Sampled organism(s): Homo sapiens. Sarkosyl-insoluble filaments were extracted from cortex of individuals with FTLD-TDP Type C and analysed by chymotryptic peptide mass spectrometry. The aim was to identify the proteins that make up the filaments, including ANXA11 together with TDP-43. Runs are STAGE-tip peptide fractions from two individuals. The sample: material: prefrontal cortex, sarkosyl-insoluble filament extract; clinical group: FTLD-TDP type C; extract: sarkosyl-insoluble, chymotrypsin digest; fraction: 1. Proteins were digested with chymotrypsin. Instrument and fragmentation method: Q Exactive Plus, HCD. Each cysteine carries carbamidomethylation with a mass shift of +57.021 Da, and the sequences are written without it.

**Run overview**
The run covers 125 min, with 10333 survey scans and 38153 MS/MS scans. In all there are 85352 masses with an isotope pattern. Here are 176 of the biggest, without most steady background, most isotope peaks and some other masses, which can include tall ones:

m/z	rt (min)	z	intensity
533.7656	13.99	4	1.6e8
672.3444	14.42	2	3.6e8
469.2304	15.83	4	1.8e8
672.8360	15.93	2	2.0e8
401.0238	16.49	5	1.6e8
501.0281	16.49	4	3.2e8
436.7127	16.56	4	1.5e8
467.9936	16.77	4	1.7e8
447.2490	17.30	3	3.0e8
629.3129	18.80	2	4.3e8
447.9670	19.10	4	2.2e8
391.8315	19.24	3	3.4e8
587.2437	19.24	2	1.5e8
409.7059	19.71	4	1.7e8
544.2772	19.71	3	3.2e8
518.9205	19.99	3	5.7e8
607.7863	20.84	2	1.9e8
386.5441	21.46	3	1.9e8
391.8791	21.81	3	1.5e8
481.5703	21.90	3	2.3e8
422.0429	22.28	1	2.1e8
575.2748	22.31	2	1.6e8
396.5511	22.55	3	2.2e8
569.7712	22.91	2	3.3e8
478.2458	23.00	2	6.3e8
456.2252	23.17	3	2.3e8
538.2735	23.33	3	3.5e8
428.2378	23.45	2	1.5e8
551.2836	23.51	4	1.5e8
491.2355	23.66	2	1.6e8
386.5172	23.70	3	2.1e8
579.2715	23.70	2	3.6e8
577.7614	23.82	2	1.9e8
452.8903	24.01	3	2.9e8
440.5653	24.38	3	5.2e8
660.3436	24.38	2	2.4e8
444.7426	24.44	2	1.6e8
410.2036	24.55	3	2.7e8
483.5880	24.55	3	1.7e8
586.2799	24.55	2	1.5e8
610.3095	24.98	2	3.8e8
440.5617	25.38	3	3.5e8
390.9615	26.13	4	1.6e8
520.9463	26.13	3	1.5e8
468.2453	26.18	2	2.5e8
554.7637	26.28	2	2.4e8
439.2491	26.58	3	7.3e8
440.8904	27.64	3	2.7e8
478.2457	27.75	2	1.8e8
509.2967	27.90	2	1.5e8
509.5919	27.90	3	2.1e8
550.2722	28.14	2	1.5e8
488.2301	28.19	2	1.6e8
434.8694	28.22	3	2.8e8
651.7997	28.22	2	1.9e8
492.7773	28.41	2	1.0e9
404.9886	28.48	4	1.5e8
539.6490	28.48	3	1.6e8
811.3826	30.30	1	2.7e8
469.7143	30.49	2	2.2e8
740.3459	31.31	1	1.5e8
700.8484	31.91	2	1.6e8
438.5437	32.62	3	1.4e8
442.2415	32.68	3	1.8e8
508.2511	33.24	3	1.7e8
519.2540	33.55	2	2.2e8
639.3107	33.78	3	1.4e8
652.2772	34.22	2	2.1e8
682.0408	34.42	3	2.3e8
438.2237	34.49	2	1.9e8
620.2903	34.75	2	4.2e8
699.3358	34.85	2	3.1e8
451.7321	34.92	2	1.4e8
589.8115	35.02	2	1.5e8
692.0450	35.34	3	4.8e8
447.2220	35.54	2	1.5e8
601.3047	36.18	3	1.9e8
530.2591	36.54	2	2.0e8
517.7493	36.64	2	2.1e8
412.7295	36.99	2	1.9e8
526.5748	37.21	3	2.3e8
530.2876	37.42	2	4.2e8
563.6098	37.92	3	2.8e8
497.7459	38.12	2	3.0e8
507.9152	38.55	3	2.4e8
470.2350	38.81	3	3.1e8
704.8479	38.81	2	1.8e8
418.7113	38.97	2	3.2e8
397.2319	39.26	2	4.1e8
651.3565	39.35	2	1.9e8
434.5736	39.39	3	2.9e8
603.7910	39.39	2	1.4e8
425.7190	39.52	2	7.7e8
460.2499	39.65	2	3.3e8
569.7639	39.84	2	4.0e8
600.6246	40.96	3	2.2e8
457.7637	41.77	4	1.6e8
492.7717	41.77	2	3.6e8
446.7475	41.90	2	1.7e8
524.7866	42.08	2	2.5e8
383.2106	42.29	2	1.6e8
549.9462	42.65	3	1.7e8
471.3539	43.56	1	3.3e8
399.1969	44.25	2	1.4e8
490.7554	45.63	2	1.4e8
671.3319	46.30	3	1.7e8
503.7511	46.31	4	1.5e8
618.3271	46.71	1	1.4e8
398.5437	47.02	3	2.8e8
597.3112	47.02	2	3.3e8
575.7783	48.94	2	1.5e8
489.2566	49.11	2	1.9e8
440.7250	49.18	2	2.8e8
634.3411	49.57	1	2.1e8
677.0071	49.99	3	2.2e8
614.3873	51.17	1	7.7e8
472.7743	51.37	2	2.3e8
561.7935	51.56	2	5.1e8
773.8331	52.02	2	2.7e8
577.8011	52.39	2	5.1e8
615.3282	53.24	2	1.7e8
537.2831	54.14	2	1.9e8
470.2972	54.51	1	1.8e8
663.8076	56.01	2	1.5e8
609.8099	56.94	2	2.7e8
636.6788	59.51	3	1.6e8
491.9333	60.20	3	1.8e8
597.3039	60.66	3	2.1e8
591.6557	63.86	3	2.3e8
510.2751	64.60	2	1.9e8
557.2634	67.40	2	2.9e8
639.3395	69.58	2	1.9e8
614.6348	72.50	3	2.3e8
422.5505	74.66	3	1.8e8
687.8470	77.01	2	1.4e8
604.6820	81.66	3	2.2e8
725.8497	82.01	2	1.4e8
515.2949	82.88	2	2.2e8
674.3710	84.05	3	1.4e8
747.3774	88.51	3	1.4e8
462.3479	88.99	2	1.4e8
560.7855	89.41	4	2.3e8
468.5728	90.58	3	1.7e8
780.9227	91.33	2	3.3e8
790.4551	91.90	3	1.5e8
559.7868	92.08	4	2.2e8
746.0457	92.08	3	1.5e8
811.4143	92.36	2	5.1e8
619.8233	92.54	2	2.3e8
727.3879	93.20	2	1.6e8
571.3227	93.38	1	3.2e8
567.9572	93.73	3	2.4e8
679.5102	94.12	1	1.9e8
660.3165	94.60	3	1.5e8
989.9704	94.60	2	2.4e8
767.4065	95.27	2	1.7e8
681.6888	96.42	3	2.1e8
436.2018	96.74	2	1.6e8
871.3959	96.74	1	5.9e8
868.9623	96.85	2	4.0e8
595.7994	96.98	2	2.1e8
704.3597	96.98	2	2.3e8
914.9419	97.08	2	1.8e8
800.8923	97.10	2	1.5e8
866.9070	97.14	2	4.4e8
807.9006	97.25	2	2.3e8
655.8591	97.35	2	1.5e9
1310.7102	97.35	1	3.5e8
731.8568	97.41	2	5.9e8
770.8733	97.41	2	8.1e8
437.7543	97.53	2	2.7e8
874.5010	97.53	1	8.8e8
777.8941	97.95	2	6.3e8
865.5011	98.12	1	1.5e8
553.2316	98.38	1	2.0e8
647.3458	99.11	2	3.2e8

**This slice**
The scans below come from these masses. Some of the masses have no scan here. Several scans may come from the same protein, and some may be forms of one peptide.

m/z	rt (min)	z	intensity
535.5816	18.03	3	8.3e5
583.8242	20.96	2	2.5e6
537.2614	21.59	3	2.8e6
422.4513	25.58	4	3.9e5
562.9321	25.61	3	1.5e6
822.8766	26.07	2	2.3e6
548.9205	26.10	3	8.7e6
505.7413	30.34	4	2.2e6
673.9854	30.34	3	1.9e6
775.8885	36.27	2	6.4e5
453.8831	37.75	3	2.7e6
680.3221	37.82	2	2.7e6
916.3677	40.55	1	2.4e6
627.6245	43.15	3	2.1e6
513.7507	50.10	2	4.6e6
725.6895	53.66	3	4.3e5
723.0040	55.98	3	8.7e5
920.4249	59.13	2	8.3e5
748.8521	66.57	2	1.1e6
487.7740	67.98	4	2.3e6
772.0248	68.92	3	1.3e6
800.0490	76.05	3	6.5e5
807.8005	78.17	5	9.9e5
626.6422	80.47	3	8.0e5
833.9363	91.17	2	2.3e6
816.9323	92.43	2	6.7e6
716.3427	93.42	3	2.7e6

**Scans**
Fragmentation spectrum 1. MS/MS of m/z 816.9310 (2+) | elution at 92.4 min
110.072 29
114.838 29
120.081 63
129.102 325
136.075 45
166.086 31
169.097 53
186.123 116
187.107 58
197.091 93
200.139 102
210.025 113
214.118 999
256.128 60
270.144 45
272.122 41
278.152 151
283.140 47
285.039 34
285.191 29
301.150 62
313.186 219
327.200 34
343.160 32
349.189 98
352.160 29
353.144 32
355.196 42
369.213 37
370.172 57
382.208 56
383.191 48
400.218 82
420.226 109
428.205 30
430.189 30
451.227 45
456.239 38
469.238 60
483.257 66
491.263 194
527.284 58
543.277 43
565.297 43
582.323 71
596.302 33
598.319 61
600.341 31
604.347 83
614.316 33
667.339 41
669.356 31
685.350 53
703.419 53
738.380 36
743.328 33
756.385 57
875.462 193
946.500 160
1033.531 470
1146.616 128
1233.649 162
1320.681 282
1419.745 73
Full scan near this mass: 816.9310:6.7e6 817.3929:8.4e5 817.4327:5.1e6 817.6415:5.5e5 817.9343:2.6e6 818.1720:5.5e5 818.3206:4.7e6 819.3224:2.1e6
Peak labels: {"278.152": "y2", "349.189": "y3", "420.226": "y4", "491.263": "y5", "604.347": "y6", "703.419": "y7", "875.462": "y9", "946.500": "y10", "1033.531": "y11", "1146.616": "y12", "1233.649": "y13", "1320.681": "y14", "1419.745": "y15", "214.118": "b2", "313.186": "b3", "400.218": "b4", "565.297": "y12-NH3 2+", "197.091": "b2-NH3", "382.208": "b4-H2O", "383.191": "b4-NH3", "469.238": "b5-H2O", "582.323": "b6-H2O", "669.356": "b7-H2O", "186.123": "a2", "285.191": "a3", "169.097": "int VS-H2O", "187.107": "int VS", "200.139": "int AK", "272.122": "int GDV", "283.140": "int NVS-H2O", "301.150": "int NVS", "327.200": "int IAAA", "343.160": "int AGDV"}
Best candidate: VNVSSISAGDVIAAAKM
Est. probability: 99%
Alternative assignments: none in contention
Protein: Dihydropyrimidinase-related protein 5 (DPYSL5, Q9BPU6)

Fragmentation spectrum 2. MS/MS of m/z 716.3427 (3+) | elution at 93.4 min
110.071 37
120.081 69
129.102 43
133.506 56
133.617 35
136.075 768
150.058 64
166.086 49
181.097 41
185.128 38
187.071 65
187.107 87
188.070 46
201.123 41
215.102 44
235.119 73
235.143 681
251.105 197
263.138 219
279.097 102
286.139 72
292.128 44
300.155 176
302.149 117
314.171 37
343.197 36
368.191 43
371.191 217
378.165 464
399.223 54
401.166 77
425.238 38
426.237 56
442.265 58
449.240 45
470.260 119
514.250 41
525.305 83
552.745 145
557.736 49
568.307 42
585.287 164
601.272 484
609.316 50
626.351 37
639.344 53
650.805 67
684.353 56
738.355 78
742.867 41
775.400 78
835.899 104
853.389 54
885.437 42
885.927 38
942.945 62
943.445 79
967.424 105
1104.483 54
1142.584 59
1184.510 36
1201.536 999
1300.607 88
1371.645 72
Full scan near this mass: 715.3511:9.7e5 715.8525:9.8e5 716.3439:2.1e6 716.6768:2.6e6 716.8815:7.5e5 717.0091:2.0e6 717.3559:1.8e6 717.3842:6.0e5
Peak labels: {"166.086": "y1", "609.316": "y4", "738.355": "y5", "853.389": "y6", "967.424": "y7", "1104.483": "y8", "552.745": "y8 2+", "1201.536": "y9", "601.272": "y9 2+", "1300.607": "y10", "650.805": "y10 2+", "1371.645": "y11", "742.867": "y12 2+", "835.899": "y14 2+", "885.437": "y15 2+", "942.945": "y16 2+", "263.138": "b2", "378.165": "b3", "1184.510": "y9-NH3", "235.143": "a2", "185.128": "int LA", "187.071": "int GE", "187.107": "int DV-CO", "215.102": "int DV", "235.119": "int PH", "279.097": "int YD", "286.139": "int VGE", "300.155": "int GEL", "314.171": "int ELA", "371.191": "int GELA", "399.223": "int VGEL", "401.166": "int DVGE", "110.071": "immonium H", "120.081": "immonium F", "136.075": "immonium Y", "943.445": "y16 2+ iso1"}
Best candidate: VYDVGELAVPHNDEWTRF
Est. probability: 99%
Alternative assignments: none in contention
Protein: Cytoplasmic dynein 1 intermediate chain 1 (DYNC1I1, O14576)

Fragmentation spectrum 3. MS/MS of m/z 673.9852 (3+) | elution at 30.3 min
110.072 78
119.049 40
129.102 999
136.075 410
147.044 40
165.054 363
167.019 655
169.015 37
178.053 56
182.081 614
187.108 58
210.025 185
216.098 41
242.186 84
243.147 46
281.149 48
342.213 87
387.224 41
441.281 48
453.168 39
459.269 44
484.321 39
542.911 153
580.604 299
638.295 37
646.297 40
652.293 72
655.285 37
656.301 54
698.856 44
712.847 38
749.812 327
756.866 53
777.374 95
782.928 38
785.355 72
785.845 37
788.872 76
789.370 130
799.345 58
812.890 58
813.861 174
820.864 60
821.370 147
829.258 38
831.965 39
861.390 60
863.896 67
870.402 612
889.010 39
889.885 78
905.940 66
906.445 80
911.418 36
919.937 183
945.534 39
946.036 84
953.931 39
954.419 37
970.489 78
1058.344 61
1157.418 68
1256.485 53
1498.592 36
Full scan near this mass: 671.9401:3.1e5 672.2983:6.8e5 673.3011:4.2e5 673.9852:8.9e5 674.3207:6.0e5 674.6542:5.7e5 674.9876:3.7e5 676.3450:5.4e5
Peak labels: {"182.081": "y1", "281.149": "y2", "889.885": "y16 2+", "953.931": "y17 2+", "242.186": "b2", "484.321": "b5", "712.847": "b13 2+", "777.374": "b14 2+", "812.890": "b15 2+", "870.402": "b16 2+", "919.937": "b17 2+", "911.418": "b17-NH3 2+", "342.213": "int GGKV", "441.281": "int KVVN", "110.072": "immonium H", "136.075": "immonium Y"}
Best candidate: IKGGKVVNDDCTHEADVY
Est. probability: 99%
Alternative assignments: none in contention
Protein: Dihydropyrimidinase-related protein 5 (DPYSL5, Q9BPU6)

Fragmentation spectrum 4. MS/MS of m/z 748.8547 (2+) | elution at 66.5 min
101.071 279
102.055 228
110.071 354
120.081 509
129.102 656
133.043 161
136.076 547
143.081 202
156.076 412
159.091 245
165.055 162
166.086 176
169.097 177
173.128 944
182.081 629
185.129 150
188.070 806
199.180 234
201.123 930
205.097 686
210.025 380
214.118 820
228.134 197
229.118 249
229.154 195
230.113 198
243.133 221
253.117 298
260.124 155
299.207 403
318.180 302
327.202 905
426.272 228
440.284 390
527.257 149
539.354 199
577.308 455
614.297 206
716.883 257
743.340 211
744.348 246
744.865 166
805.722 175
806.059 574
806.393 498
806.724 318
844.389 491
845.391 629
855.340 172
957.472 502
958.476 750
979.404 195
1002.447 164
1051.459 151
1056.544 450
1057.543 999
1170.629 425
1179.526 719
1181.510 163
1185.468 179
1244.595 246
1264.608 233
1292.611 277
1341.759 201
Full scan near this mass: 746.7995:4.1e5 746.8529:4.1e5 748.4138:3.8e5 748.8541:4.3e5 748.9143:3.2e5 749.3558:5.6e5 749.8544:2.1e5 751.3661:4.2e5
Peak labels: {"205.097": "y1", "318.180": "y2", "201.123": "b2", "1051.459": "b9", "1179.526": "b10", "1292.611": "b11", "173.128": "a2", "1264.608": "a11", "101.071": "immonium Q", "102.055": "immonium E", "136.076": "immonium Y", "159.091": "immonium W"}
Best candidate: TVEYREEGSQIW
Est. probability: 90%
Alternative assignments: none in contention
Protein: Kalirin (KALRN, O60229)

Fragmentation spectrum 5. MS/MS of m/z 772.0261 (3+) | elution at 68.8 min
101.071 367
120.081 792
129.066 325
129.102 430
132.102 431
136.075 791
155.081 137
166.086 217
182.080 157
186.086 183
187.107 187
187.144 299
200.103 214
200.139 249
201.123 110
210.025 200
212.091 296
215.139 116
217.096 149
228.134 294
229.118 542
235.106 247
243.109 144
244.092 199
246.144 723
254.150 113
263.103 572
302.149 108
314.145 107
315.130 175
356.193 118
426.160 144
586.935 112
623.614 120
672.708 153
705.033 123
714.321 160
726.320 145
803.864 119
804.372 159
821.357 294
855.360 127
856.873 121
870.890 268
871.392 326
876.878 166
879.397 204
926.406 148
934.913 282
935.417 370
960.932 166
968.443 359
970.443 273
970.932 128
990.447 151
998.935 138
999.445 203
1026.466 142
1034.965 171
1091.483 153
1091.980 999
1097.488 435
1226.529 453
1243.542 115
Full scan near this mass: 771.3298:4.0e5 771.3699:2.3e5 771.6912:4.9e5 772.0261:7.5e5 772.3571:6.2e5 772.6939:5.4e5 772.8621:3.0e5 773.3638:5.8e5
Peak labels: {"132.102": "y1", "246.144": "y2", "263.103": "b2", "426.160": "b3", "726.320": "b6", "855.360": "b7", "968.443": "b8", "1097.488": "b9", "1226.529": "b10", "821.357": "b14 2+", "870.890": "b15 2+", "934.913": "b16 2+", "970.443": "b17 2+", "998.935": "b18 2+", "1091.483": "b20 2+", "228.134": "y2-H2O", "229.118": "y2-NH3", "356.193": "y4-H2O", "926.406": "b16-NH3 2+", "990.447": "b18-NH3 2+", "235.106": "a2", "129.066": "int AG", "186.086": "int AN", "200.103": "int QA", "243.109": "int GAN", "314.145": "int AGAN", "101.071": "immonium Q", "120.081": "immonium F", "136.075": "immonium Y", "871.392": "b15 2+ iso1", "935.417": "b16 2+ iso1", "999.445": "b18 2+ iso1", "1091.980": "b20 2+ iso1"}
Best candidate: FDYSGRELEEKDGDVQAGANL at M+1
Est. probability: 90%
Alternative assignments: FDYSGRELEEKDGDVQ(+0.98)AGANL, probability 10%
Protein: Cytoplasmic dynein 1 intermediate chain 1 (DYNC1I1, O14576)

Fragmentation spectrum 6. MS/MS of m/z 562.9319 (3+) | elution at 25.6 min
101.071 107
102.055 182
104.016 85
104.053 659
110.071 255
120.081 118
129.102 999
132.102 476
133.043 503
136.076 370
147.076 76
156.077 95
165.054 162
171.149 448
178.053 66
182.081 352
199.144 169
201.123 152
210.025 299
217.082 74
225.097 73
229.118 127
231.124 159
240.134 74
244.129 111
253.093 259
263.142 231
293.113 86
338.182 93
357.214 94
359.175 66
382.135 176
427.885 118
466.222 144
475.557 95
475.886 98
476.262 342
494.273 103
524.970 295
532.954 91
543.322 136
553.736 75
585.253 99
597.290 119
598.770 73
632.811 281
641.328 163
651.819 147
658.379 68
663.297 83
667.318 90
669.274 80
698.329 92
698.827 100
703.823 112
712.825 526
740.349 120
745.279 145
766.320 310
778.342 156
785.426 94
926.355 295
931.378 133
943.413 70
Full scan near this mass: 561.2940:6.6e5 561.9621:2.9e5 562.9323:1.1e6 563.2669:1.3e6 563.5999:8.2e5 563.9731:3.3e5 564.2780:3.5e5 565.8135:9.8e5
Peak labels: {"132.102": "y1", "263.142": "y2", "229.118": "b2", "357.214": "b3", "494.273": "b4", "597.290": "b10 2+", "632.811": "b11 2+", "712.825": "b12 2+", "778.342": "b13 2+", "476.262": "b4-H2O", "703.823": "b12-H2O 2+", "201.123": "a2", "102.055": "immonium E", "104.053": "immonium M", "110.071": "immonium H", "133.043": "immonium C(cam)"}
Best candidate: VEKHPEKESEACML
Est. probability: 99%
Alternative assignments: none in contention
Protein: Protein mono-ADP-ribosyltransferase PARP4 (PARP4, Q9UKK3)

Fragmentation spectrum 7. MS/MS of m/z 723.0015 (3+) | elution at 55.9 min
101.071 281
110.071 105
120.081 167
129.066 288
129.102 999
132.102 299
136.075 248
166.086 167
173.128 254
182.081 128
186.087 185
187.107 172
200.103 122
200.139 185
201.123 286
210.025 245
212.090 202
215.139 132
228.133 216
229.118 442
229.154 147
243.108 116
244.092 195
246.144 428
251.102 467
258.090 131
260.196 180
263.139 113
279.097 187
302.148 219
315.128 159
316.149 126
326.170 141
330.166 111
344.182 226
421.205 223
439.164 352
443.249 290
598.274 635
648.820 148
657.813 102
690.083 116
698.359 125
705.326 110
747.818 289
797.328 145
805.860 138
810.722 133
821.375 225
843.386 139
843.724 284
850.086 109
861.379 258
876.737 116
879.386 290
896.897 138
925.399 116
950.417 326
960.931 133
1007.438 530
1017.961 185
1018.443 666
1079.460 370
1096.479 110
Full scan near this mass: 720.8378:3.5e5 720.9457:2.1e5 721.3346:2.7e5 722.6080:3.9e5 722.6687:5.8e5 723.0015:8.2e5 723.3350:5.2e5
Peak labels: {"132.102": "y1", "246.144": "y2", "279.097": "b2", "821.375": "b7", "950.417": "b8", "1079.460": "b9", "747.818": "b13 2+", "861.379": "b15 2+", "896.897": "b16 2+", "925.399": "b17 2+", "960.931": "b18 2+", "1017.961": "b19 2+", "228.133": "y2-H2O", "229.118": "y2-NH3", "251.102": "a2", "200.103": "int AGA", "243.108": "int GAN", "101.071": "immonium Q", "136.075": "immonium Y"}
Best candidate: DYSGRELEEKDGDVQAGANL at M+1
Est. probability: 99%
Alternative assignments: none in contention
Protein: Cytoplasmic dynein 1 intermediate chain 1 (DYNC1I1, O14576)

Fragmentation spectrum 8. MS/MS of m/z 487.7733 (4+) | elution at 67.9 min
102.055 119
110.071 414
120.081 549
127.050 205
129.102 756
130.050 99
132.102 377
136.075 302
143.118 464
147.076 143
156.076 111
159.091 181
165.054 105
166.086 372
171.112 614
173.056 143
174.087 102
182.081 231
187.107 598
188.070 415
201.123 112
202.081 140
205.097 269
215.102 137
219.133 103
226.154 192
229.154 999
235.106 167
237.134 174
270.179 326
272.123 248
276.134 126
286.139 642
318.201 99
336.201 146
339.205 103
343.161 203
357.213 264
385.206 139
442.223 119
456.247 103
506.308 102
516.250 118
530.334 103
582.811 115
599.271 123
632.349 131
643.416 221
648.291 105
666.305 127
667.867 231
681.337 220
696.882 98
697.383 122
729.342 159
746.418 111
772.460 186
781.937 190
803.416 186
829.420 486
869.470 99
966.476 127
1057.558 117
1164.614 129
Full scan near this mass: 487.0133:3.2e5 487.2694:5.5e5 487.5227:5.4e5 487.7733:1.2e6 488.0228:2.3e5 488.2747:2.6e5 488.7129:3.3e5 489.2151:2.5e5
Peak labels: {"132.102": "y1", "229.154": "y2", "1057.558": "y10", "696.882": "y13 2+", "746.418": "y14 2+", "781.937": "y15 2+", "171.112": "b2", "286.139": "b3", "385.206": "b4", "456.247": "b5", "143.118": "a2", "357.213": "a4", "270.179": "int VAV", "272.123": "int GDV", "336.201": "int VVH", "343.161": "int GDVA", "102.055": "immonium E", "110.071": "immonium H", "697.383": "y13 2+ iso1"}
Best candidate: LGDVAVVVHPGKKEMGTPL at M+1
Est. probability: 90%
Alternative assignments: none in contention
Protein: Dihydropyrimidinase-related protein 5 (DPYSL5, Q9BPU6)

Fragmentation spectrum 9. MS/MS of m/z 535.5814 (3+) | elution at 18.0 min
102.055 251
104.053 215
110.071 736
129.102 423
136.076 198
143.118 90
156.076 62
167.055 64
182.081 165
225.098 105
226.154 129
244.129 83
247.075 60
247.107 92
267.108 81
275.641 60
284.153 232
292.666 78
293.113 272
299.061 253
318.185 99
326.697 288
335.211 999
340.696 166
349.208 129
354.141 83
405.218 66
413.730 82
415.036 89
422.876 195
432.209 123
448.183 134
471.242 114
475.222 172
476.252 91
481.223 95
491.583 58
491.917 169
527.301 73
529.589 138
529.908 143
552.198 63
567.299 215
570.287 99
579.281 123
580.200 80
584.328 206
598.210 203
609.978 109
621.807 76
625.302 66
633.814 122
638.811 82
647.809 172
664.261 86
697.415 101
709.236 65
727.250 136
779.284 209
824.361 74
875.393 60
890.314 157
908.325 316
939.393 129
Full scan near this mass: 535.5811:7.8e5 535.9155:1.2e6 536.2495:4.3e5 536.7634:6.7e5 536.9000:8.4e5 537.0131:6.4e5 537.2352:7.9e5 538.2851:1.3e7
Peak labels: {"182.081": "y1", "448.183": "y3", "664.261": "y5", "779.284": "y6", "908.325": "y7", "527.301": "b4", "584.328": "b5", "292.666": "b5 2+", "697.415": "b6", "349.208": "b6 2+", "413.730": "b7 2+", "471.242": "b8 2+", "579.281": "b10 2+", "647.809": "b11 2+", "293.113": "y2-H2O", "890.314": "y7-H2O", "567.299": "b5-NH3", "284.153": "b5-NH3 2+", "340.696": "b6-NH3 2+", "405.218": "b7-NH3 2+", "638.811": "b11-H2O 2+", "529.908": "prec-NH3 3+", "225.098": "int SH", "267.108": "int HE", "354.141": "int ESH", "102.055": "immonium E", "110.071": "immonium H", "136.076": "immonium Y"}
Best candidate: KRQNGIEDESHEY
Est. probability: 99%
Alternative assignments: none in contention
Protein: Protein furry homolog (FRY, Q5TBA9)

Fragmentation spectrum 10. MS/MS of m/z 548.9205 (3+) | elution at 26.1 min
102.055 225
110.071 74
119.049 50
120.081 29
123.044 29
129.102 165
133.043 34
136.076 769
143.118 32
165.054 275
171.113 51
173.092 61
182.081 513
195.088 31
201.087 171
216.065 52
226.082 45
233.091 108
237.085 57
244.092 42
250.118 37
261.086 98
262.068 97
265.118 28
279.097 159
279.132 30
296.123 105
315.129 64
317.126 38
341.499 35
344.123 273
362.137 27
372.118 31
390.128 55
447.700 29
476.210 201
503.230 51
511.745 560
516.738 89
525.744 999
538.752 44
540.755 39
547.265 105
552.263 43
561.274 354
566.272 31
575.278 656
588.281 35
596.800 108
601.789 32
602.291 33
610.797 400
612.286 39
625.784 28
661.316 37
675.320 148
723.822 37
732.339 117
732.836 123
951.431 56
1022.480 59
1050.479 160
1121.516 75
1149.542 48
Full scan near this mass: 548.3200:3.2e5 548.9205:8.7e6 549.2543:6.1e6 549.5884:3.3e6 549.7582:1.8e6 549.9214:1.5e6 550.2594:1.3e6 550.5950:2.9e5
Peak labels: {"182.081": "y1", "296.123": "y2", "447.700": "b7 2+", "476.210": "b8 2+", "1050.479": "b9", "525.744": "b9 2+", "1149.542": "b10", "575.278": "b10 2+", "610.797": "b11 2+", "675.320": "b12 2+", "732.339": "b13 2+", "279.097": "y2-NH3", "516.738": "b9-H2O 2+", "566.272": "b10-H2O 2+", "601.789": "b11-H2O 2+", "723.822": "b13-NH3 2+", "1022.480": "a9", "143.118": "int VA-CO", "171.113": "int VA", "173.092": "int AE-CO", "201.087": "int AE", "226.082": "int EN-H2O", "244.092": "int EN", "315.129": "int AEN", "317.126": "int CGV", "102.055": "immonium E", "133.043": "immonium C(cam)", "136.076": "immonium Y", "602.291": "b11-H2O 2+ iso1", "732.836": "b13 2+ iso1"}
Best candidate: KTRCTSCGVVAENY
Est. probability: 99%
Alternative assignments: none in contention
Protein: NAD-dependent protein deacylase sirtuin-5, mitochondrial (SIRT5, Q9NXA8)

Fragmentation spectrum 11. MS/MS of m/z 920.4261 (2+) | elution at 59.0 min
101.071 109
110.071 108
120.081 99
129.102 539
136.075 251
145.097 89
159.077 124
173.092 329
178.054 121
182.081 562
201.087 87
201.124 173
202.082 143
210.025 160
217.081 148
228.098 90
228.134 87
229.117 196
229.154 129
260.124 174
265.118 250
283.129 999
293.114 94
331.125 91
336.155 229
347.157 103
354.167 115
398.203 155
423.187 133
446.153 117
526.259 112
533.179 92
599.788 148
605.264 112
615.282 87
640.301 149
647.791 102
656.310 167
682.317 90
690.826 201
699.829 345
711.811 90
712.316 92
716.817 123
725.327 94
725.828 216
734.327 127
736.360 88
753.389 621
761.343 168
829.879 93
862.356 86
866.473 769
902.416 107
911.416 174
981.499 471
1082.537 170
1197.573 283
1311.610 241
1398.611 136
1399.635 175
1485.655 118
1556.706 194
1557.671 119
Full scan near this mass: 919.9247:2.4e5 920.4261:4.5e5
Peak labels: {"182.081": "y1", "283.129": "y2", "354.167": "y3", "398.203": "b4", "526.259": "b5", "640.301": "b6", "753.389": "b7", "866.473": "b8", "981.499": "b9", "1082.537": "b10", "1197.573": "b11", "1311.610": "b12", "656.310": "b12 2+", "699.829": "b13 2+", "1556.706": "b15", "265.118": "y2-H2O", "336.155": "y3-H2O", "423.187": "y4-H2O", "736.360": "b7-NH3", "647.791": "b12-NH3 2+", "690.826": "b13-H2O 2+", "911.416": "prec-NH3 2+", "145.097": "int AT-CO", "159.077": "int SA", "173.092": "int AT", "201.124": "int LD-CO", "202.082": "int NS", "217.081": "int DT", "228.134": "int NI", "229.117": "int LD", "260.124": "int SAT", "331.125": "int TDN", "347.157": "int SSAT", "446.153": "int DTDN", "101.071": "immonium Q", "136.075": "immonium Y"}
Best candidate: KGPDQNILDTDNSSATY at M+1
Est. probability: 99%
Alternative assignments: none in contention
Protein: Kalirin (KALRN, O60229)

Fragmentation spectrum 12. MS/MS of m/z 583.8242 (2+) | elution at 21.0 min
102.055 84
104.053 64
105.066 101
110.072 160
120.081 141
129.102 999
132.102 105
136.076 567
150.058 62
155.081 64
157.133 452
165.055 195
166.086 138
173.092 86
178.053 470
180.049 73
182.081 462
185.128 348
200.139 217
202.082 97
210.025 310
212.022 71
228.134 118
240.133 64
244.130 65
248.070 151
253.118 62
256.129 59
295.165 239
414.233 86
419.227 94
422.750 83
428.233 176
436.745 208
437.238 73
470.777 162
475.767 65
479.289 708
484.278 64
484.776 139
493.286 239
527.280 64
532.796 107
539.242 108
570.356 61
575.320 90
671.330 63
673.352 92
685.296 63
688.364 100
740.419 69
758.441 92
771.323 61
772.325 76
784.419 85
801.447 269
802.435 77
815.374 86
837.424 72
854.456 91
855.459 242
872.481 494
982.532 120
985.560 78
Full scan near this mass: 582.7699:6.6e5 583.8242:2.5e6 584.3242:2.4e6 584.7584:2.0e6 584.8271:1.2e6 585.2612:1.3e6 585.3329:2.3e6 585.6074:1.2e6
Peak labels: {"182.081": "y1", "295.165": "y2", "982.532": "y8", "527.280": "y9 2+", "185.128": "b2", "570.356": "b5", "758.441": "b7", "872.481": "b8", "436.745": "b8 2+", "985.560": "b9", "493.286": "b9 2+", "740.419": "b7-H2O", "855.459": "b8-NH3", "428.233": "b8-NH3 2+", "484.278": "b9-H2O 2+", "484.776": "b9-NH3 2+", "157.133": "a2", "575.320": "prec-NH3 2+", "102.055": "immonium E", "136.076": "immonium Y"}
Best candidate: LAKKETSNLY
Est. probability: 99%
Alternative assignments: none in contention
Protein: Protein NipSnap homolog 2 (NIPSNAP2, O75323)

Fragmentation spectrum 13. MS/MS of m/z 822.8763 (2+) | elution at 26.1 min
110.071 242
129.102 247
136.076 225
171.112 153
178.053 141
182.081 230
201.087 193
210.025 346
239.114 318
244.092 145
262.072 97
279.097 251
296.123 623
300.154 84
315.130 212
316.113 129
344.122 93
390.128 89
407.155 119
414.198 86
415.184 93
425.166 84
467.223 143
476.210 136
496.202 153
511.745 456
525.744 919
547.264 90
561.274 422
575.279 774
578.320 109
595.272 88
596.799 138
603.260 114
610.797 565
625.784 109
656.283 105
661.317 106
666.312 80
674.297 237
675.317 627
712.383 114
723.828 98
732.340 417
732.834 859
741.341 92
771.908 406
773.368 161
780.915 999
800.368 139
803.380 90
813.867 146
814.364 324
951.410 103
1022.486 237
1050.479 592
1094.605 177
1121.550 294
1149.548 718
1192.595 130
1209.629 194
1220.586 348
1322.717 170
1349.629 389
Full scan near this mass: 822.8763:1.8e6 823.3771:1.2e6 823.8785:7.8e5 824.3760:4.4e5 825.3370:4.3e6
Same neutral mass as scan 10, in a different charge state and at about the same time. The peaks in common include that scan's b9 2+, b10, b10 2+, b11 2+, b12 2+, b13 2+, y1 and y2.
Peak labels: {"182.081": "y1", "296.123": "y2", "425.166": "y3", "496.202": "y4", "595.272": "y5", "951.410": "b8", "476.210": "b8 2+", "1050.479": "b9", "525.744": "b9 2+", "1149.548": "b10", "575.279": "b10 2+", "1220.586": "b11", "610.797": "b11 2+", "1349.629": "b12", "675.317": "b12 2+", "732.340": "b13 2+", "279.097": "y2-NH3", "407.155": "y3-H2O", "666.312": "b12-H2O 2+", "723.828": "b13-NH3 2+", "1022.486": "a9", "1121.550": "a10", "1192.595": "a11", "813.867": "prec-H2O 2+", "814.364": "prec-NH3 2+", "171.112": "int VA", "201.087": "int AE", "244.092": "int EN", "300.154": "int VAE", "315.130": "int AEN", "414.198": "int VAEN", "136.076": "immonium Y"}
Best candidate: KTRCTSCGVVAENY
Est. probability: 90%
Alternative assignments: none in contention
Protein: NAD-dependent protein deacylase sirtuin-5, mitochondrial (SIRT5, Q9NXA8)

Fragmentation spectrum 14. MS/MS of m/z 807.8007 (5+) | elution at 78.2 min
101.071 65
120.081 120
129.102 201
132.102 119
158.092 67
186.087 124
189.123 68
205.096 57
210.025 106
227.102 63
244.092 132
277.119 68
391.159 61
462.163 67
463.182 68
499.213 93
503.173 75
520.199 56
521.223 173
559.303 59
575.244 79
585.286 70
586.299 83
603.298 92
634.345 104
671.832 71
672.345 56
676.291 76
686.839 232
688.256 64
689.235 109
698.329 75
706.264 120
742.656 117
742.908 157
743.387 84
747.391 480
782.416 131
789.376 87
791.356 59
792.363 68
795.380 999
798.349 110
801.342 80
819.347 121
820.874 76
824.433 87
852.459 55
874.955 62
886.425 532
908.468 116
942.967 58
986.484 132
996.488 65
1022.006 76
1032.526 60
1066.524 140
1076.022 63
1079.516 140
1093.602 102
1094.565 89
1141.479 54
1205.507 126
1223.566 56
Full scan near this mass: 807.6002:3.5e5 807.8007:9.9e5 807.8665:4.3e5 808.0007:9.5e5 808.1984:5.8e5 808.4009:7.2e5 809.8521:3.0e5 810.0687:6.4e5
Peak labels: {"132.102": "y1", "189.123": "y2", "1205.507": "y11", "886.425": "y16 2+", "942.967": "y17 2+", "986.484": "y18 2+", "1022.006": "y19 2+", "1079.516": "y20 2+", "586.299": "b5", "634.345": "b13 2+", "747.391": "b15 2+", "824.433": "b17 2+", "874.955": "b18 2+", "996.488": "b20 2+", "1066.524": "b22-H2O 2+", "499.213": "int PGTQD", "101.071": "immonium Q"}
Best candidate: KSPICPALSGKGAPEPGTQDASIPVEKLPRCEEAGCGGL at M+1
Est. probability: 85%
Alternative assignments: none of these, probability 15%
Protein: NAD-dependent protein deacylase sirtuin-5, mitochondrial (SIRT5, Q9NXA8)

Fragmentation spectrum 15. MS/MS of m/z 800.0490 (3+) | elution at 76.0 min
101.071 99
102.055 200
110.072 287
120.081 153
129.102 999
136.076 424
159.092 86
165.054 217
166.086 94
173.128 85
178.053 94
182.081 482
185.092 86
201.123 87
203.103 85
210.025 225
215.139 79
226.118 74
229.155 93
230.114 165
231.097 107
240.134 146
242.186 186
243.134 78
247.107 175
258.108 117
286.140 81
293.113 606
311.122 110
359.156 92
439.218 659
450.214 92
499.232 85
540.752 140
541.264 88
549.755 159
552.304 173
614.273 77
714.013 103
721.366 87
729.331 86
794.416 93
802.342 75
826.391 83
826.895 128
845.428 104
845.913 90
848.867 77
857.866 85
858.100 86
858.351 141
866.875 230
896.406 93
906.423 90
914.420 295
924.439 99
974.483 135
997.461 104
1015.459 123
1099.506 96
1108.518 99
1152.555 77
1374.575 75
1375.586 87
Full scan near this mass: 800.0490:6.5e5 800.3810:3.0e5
Peak labels: {"182.081": "y1", "311.122": "y2", "439.218": "y3", "552.304": "y4", "794.416": "y6", "201.123": "b2", "914.420": "b9", "1015.459": "b10", "1374.575": "b13", "802.342": "b15 2+", "866.875": "b16 2+", "1108.518": "b20 2+", "293.113": "y2-H2O", "826.391": "y14-H2O 2+", "826.895": "y14-NH3 2+", "896.406": "b9-H2O", "997.461": "b10-H2O", "499.232": "b10-H2O 2+", "549.755": "b11-H2O 2+", "614.273": "b12-H2O 2+", "729.331": "b14-H2O 2+", "857.866": "b16-H2O 2+", "858.351": "b16-NH3 2+", "1099.506": "b20-H2O 2+", "173.128": "a2", "185.092": "int TT-H2O", "203.103": "int TT", "215.139": "int EL-CO", "230.114": "int TQ", "231.097": "int ET", "242.186": "int LK", "243.134": "int EL", "258.108": "int QE", "359.156": "int ETQ", "101.071": "immonium Q", "102.055": "immonium E", "110.072": "immonium H", "136.076": "immonium Y", "1375.586": "b13 iso1"}
Best candidate: LSTHTSTGETTEETQELLKEY at M+1
Est. probability: 99%
Alternative assignments: none in contention
Protein: Kalirin (KALRN, O60229)

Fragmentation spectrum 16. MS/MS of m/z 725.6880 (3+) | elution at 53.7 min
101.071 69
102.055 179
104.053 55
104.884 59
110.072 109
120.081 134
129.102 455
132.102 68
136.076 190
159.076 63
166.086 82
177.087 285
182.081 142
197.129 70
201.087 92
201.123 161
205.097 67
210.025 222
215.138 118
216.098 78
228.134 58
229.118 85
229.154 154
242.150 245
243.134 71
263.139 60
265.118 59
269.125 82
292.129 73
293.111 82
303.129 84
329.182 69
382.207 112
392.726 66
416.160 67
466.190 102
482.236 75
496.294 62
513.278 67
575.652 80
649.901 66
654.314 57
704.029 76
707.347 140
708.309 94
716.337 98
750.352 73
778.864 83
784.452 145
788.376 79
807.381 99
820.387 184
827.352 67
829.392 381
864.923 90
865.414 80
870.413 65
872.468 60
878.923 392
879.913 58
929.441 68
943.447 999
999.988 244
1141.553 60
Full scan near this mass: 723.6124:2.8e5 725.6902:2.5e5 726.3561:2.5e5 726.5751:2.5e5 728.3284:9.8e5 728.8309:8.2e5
Peak labels: {"177.087": "y2", "229.118": "b2", "513.278": "b9 2+", "750.352": "b13 2+", "778.864": "b14 2+", "829.392": "b15 2+", "878.923": "b16 2+", "943.447": "b17 2+", "999.988": "b18 2+", "159.076": "y2-H2O", "820.387": "b15-H2O 2+", "870.413": "b16-NH3 2+", "201.123": "a2", "102.055": "immonium E"}
Best candidate: VEIRANRADSEEEGTVELSA
Est. probability: 90%
Alternative assignments: none in contention
Protein: Cytoplasmic dynein 1 intermediate chain 1 (DYNC1I1, O14576)

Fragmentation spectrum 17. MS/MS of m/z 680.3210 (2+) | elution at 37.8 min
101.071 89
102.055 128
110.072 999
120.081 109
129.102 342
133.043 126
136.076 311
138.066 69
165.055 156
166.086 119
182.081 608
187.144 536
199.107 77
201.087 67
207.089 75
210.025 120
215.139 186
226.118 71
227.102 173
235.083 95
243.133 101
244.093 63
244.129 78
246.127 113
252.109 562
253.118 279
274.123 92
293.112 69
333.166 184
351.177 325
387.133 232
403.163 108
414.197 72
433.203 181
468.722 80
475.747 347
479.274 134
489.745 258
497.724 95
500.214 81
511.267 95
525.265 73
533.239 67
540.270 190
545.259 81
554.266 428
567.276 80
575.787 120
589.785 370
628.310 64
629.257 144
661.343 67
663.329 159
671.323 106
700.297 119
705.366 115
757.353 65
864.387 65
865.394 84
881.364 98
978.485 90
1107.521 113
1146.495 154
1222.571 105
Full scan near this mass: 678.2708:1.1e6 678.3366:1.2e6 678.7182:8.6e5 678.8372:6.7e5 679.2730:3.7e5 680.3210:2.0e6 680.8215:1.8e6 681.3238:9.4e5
Peak labels: {"182.081": "y1", "253.118": "y2", "881.364": "y7", "1222.571": "y10", "252.109": "b2", "351.177": "b3", "479.274": "b4", "705.366": "b6", "865.394": "b7", "433.203": "b7 2+", "978.485": "b8", "489.745": "b8 2+", "1107.521": "b9", "554.266": "b9 2+", "589.785": "b10 2+", "235.083": "b2-NH3", "333.166": "b3-H2O", "545.259": "b9-H2O 2+", "671.323": "prec-H2O 2+", "199.107": "int PE-CO", "201.087": "int EA", "215.139": "int LE-CO", "227.102": "int PE", "243.133": "int LE", "246.127": "int CL-CO", "274.123": "int CL", "387.133": "int PEC", "403.163": "int ECL", "500.214": "int PECL", "629.257": "int PECLE", "700.297": "int PECLEA", "102.055": "immonium E", "110.072": "immonium H", "133.043": "immonium C(cam)", "136.076": "immonium Y"}
Best candidate: HNVKPECLEAY
Est. probability: 99%
Alternative assignments: none in contention
Protein: Protein NipSnap homolog 2 (NIPSNAP2, O75323)

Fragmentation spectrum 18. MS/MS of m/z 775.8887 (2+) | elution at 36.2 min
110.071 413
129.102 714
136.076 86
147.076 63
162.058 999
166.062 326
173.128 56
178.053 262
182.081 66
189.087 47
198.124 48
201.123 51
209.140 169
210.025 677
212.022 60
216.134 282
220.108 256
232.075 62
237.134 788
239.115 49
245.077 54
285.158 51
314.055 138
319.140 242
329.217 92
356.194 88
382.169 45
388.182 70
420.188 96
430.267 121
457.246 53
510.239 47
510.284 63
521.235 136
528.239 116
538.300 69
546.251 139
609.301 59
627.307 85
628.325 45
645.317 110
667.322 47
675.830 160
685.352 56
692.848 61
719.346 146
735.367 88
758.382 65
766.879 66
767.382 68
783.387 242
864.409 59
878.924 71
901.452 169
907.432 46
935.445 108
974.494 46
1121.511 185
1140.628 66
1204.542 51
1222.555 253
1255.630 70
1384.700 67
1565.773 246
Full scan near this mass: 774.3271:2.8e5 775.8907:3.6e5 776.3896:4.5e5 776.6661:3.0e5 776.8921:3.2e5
Peak labels: {"182.081": "y1", "319.140": "y2", "420.188": "y3", "521.235": "y4", "735.367": "y6", "864.409": "y7", "935.445": "y8", "1121.511": "y10", "1222.555": "y11", "675.830": "y12 2+", "719.346": "y13 2+", "201.123": "b2", "329.217": "b3", "430.267": "b4", "685.352": "b13 2+", "1204.542": "y11-H2O", "667.322": "y12-NH3 2+", "173.128": "a2", "766.879": "prec-H2O 2+", "767.382": "prec-NH3 2+", "110.071": "immonium H", "136.076": "immonium Y"}
Best candidate: ISKTGEAETITTHY
Est. probability: 99%
Alternative assignments: none in contention
Protein: ER lumen protein-retaining receptor 2 (KDELR2, P33947) (or a close relative)

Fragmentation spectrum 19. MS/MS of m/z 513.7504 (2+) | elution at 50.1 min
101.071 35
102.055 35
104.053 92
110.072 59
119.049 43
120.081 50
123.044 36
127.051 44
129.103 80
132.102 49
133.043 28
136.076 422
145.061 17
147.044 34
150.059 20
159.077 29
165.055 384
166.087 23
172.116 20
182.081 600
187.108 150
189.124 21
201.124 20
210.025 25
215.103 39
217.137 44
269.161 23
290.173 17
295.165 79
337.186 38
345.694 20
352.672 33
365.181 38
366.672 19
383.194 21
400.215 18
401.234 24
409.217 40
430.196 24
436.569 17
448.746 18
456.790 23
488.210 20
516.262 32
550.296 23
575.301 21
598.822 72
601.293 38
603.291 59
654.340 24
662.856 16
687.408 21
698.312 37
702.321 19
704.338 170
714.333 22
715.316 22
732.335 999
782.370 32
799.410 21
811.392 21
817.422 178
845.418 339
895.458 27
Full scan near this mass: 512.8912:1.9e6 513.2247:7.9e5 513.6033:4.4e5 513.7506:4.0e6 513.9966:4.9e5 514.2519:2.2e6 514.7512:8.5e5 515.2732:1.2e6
Peak labels: {"182.081": "y1", "295.165": "y2", "782.370": "y6", "895.458": "y7", "401.234": "b3", "516.262": "b4", "603.291": "b5", "732.335": "b6", "366.672": "b6 2+", "845.418": "b7", "715.316": "b6-NH3", "217.137": "a2", "575.301": "a5", "704.338": "a6", "817.422": "a7", "488.210": "int RDSE", "102.055": "immonium E", "104.053": "immonium M", "136.076": "immonium Y"}
Best candidate: MLRDSELY
Est. probability: 98%
Alternative assignments: none in contention
Protein: Dihydropyrimidinase-related protein 5 (DPYSL5, Q9BPU6)

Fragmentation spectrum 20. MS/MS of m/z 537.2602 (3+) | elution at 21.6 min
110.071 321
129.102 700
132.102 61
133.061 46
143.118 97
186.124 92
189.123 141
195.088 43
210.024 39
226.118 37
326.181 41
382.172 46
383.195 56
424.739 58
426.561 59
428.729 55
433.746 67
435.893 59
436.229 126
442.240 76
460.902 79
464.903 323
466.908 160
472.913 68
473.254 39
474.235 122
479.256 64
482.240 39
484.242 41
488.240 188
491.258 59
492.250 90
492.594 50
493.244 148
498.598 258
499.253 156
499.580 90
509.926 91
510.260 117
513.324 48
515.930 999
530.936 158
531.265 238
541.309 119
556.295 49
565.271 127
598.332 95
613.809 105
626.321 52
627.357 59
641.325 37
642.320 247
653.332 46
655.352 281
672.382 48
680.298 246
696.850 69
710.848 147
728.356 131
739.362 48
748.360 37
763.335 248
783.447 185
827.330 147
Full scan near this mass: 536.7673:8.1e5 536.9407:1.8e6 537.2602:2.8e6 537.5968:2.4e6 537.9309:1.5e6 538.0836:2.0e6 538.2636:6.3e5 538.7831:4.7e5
Peak labels: {"436.229": "y3", "565.271": "y4", "680.298": "y5", "827.330": "y6", "442.240": "b4", "541.309": "b5", "598.332": "b6", "655.352": "b7", "783.447": "b8", "763.335": "y6-CH4SO", "627.357": "a7", "515.930": "prec-CH4SO 3+", "531.265": "prec-H2O 3+"}
Best candidate: ERGVVGGKM(+15.99)DENRF
Est. probability: 99%
Alternative assignments: none in contention
Protein: Dihydropyrimidinase-related protein 5 (DPYSL5, Q9BPU6)

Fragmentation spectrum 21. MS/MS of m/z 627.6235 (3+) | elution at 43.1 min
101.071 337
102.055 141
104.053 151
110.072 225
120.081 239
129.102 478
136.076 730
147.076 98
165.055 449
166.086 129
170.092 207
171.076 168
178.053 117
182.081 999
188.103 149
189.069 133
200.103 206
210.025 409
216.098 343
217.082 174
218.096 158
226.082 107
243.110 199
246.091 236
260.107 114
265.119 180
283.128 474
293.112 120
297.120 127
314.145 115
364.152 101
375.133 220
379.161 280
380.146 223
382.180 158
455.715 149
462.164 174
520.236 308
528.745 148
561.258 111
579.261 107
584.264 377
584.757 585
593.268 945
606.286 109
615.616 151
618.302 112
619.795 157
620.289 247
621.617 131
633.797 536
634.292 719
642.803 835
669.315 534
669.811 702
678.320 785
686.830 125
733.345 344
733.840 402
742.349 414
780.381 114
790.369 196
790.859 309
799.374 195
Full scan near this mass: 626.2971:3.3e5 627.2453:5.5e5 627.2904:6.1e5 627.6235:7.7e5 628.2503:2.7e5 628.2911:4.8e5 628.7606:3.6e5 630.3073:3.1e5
Peak labels: {"182.081": "y1", "283.128": "y2", "780.381": "b6", "528.745": "b8 2+", "593.268": "b9 2+", "642.803": "b10 2+", "678.320": "b11 2+", "742.349": "b12 2+", "799.374": "b13 2+", "265.119": "y2-H2O", "379.161": "y3-H2O", "380.146": "y3-NH3", "120.081": "b2-H2O 2+", "382.180": "b6-NH3 2+", "455.715": "b7-NH3 2+", "520.236": "b8-NH3 2+", "584.264": "b9-H2O 2+", "584.757": "b9-NH3 2+", "633.797": "b10-H2O 2+", "634.292": "b10-NH3 2+", "669.315": "b11-H2O 2+", "669.811": "b11-NH3 2+", "733.345": "b12-H2O 2+", "733.840": "b12-NH3 2+", "790.369": "b13-H2O 2+", "790.859": "b13-NH3 2+", "101.071": "a1", "621.617": "prec-NH3 3+", "188.103": "int NT-CO", "200.103": "int AQ", "216.098": "int NT", "243.110": "int QN", "314.145": "int AQN", "102.055": "immonium E", "110.072": "immonium H", "136.076": "immonium Y"}
Best candidate: QKRHDDFEEVAQNTY at M+1
Est. probability: 99%
Alternative assignments: none in contention
Protein: Kalirin (KALRN, O60229)

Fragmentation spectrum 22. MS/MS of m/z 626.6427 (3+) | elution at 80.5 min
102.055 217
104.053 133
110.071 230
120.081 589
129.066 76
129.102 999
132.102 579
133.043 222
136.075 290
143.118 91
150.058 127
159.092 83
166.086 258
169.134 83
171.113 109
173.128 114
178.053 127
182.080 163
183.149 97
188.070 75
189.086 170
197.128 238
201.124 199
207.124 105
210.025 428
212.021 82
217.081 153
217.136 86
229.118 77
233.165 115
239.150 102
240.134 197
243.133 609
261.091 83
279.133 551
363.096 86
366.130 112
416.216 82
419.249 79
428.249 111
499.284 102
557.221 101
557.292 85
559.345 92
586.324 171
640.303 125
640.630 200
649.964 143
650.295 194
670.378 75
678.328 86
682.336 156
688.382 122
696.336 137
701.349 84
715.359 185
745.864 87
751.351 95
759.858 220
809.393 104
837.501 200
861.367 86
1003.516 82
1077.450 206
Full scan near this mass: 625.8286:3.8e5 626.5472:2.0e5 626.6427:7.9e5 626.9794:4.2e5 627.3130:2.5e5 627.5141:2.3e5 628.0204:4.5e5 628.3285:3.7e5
Peak labels: {"132.102": "y1", "559.345": "y5", "688.382": "y6", "1003.516": "y9", "217.081": "b2", "416.216": "b4", "586.324": "b6", "715.359": "b7", "1077.450": "b10", "759.858": "b14 2+", "809.393": "b15 2+", "243.133": "y2-H2O", "670.378": "y6-H2O", "751.351": "b14-NH3 2+", "189.086": "a2", "363.096": "int CSD", "428.249": "int EKAV", "102.055": "immonium E", "133.043": "immonium C(cam)"}
Best candidate: SEKAGLECSDIEKAVEL
Est. probability: 99%
Alternative assignments: none in contention
Protein: Kalirin (KALRN, O60229)

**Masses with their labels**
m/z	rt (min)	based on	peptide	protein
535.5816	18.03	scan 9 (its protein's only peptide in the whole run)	KRQNGIEDESHEY	FRY (rests on one peptide)
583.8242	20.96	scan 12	LAKKETSNLY	NIPSNAP2
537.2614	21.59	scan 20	ERGVVGGKM(+15.99)DENRF	DPYSL5
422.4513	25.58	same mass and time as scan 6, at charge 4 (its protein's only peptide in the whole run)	VEKHPEKESEACML	PARP4 (rests on one peptide)
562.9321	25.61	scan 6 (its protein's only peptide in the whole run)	VEKHPEKESEACML	PARP4 (rests on one peptide)
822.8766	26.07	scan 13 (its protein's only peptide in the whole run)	KTRCTSCGVVAENY	SIRT5 (rests on one peptide)
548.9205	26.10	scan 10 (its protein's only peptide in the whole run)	KTRCTSCGVVAENY	SIRT5 (rests on one peptide)
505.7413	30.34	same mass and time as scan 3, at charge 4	IKGGKVVNDDCTHEADVY	DPYSL5
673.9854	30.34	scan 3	IKGGKVVNDDCTHEADVY	DPYSL5
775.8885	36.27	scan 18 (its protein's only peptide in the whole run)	ISKTGEAETITTHY	KDELR2 (or a close relative) (rests on one peptide)
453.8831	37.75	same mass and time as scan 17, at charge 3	HNVKPECLEAY	NIPSNAP2
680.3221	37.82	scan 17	HNVKPECLEAY	NIPSNAP2
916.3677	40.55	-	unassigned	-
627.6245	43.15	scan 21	QKRHDDFEEVAQNTY at M+1	KALRN
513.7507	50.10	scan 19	MLRDSELY	DPYSL5
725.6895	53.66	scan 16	VEIRANRADSEEEGTVELSA	DYNC1I1
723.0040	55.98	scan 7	DYSGRELEEKDGDVQAGANL at M+1	DYNC1I1
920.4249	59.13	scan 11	KGPDQNILDTDNSSATY at M+1	KALRN
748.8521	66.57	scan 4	TVEYREEGSQIW	KALRN
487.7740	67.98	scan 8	LGDVAVVVHPGKKEMGTPL at M+1	DPYSL5
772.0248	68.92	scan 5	FDYSGRELEEKDGDVQAGANL at M+1	DYNC1I1
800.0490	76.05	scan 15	LSTHTSTGETTEETQELLKEY at M+1	KALRN
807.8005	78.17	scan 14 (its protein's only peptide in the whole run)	KSPICPALSGKGAPEPGTQDASIPVEKLPRCEEAGCGGL at M+1	SIRT5 (rests on one peptide)
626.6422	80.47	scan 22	SEKAGLECSDIEKAVEL	KALRN
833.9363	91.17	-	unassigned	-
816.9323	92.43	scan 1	VNVSSISAGDVIAAAKM	DPYSL5
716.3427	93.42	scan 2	VYDVGELAVPHNDEWTRF	DYNC1I1

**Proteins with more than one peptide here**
- Scans 1, 3, 8, 19 and 20: 5 peptides of Dihydropyrimidinase-related protein 5 (DPYSL5, Q9BPU6). These scans cover residues 12-29, 168-175, 246-262, 360-373 and 493-511 of its 564 residues.
- Scans 2, 5, 7 and 16: 4 peptides of Cytoplasmic dynein 1 intermediate chain 1 (DYNC1I1, O14576). These scans cover residues 253-273, 604-621 and 626-645 of its 645 residues.
- Scans 4, 11, 15, 21 and 22: 5 peptides of Kalirin (KALRN, O60229). These scans cover residues 577-591, 1154-1174, 2077-2093, 2505-2521 and 2604-2615 of its 2986 residues.
- Scans 10, 13 and 14: 2 peptides of NAD-dependent protein deacylase sirtuin-5, mitochondrial (SIRT5, Q9NXA8). These scans cover residues 163-215 of its 310 residues.
- Scans 12 and 17: 2 peptides of Protein NipSnap homolog 2 (NIPSNAP2, O75323). These scans cover residues 65-74 and 79-89 of its 286 residues.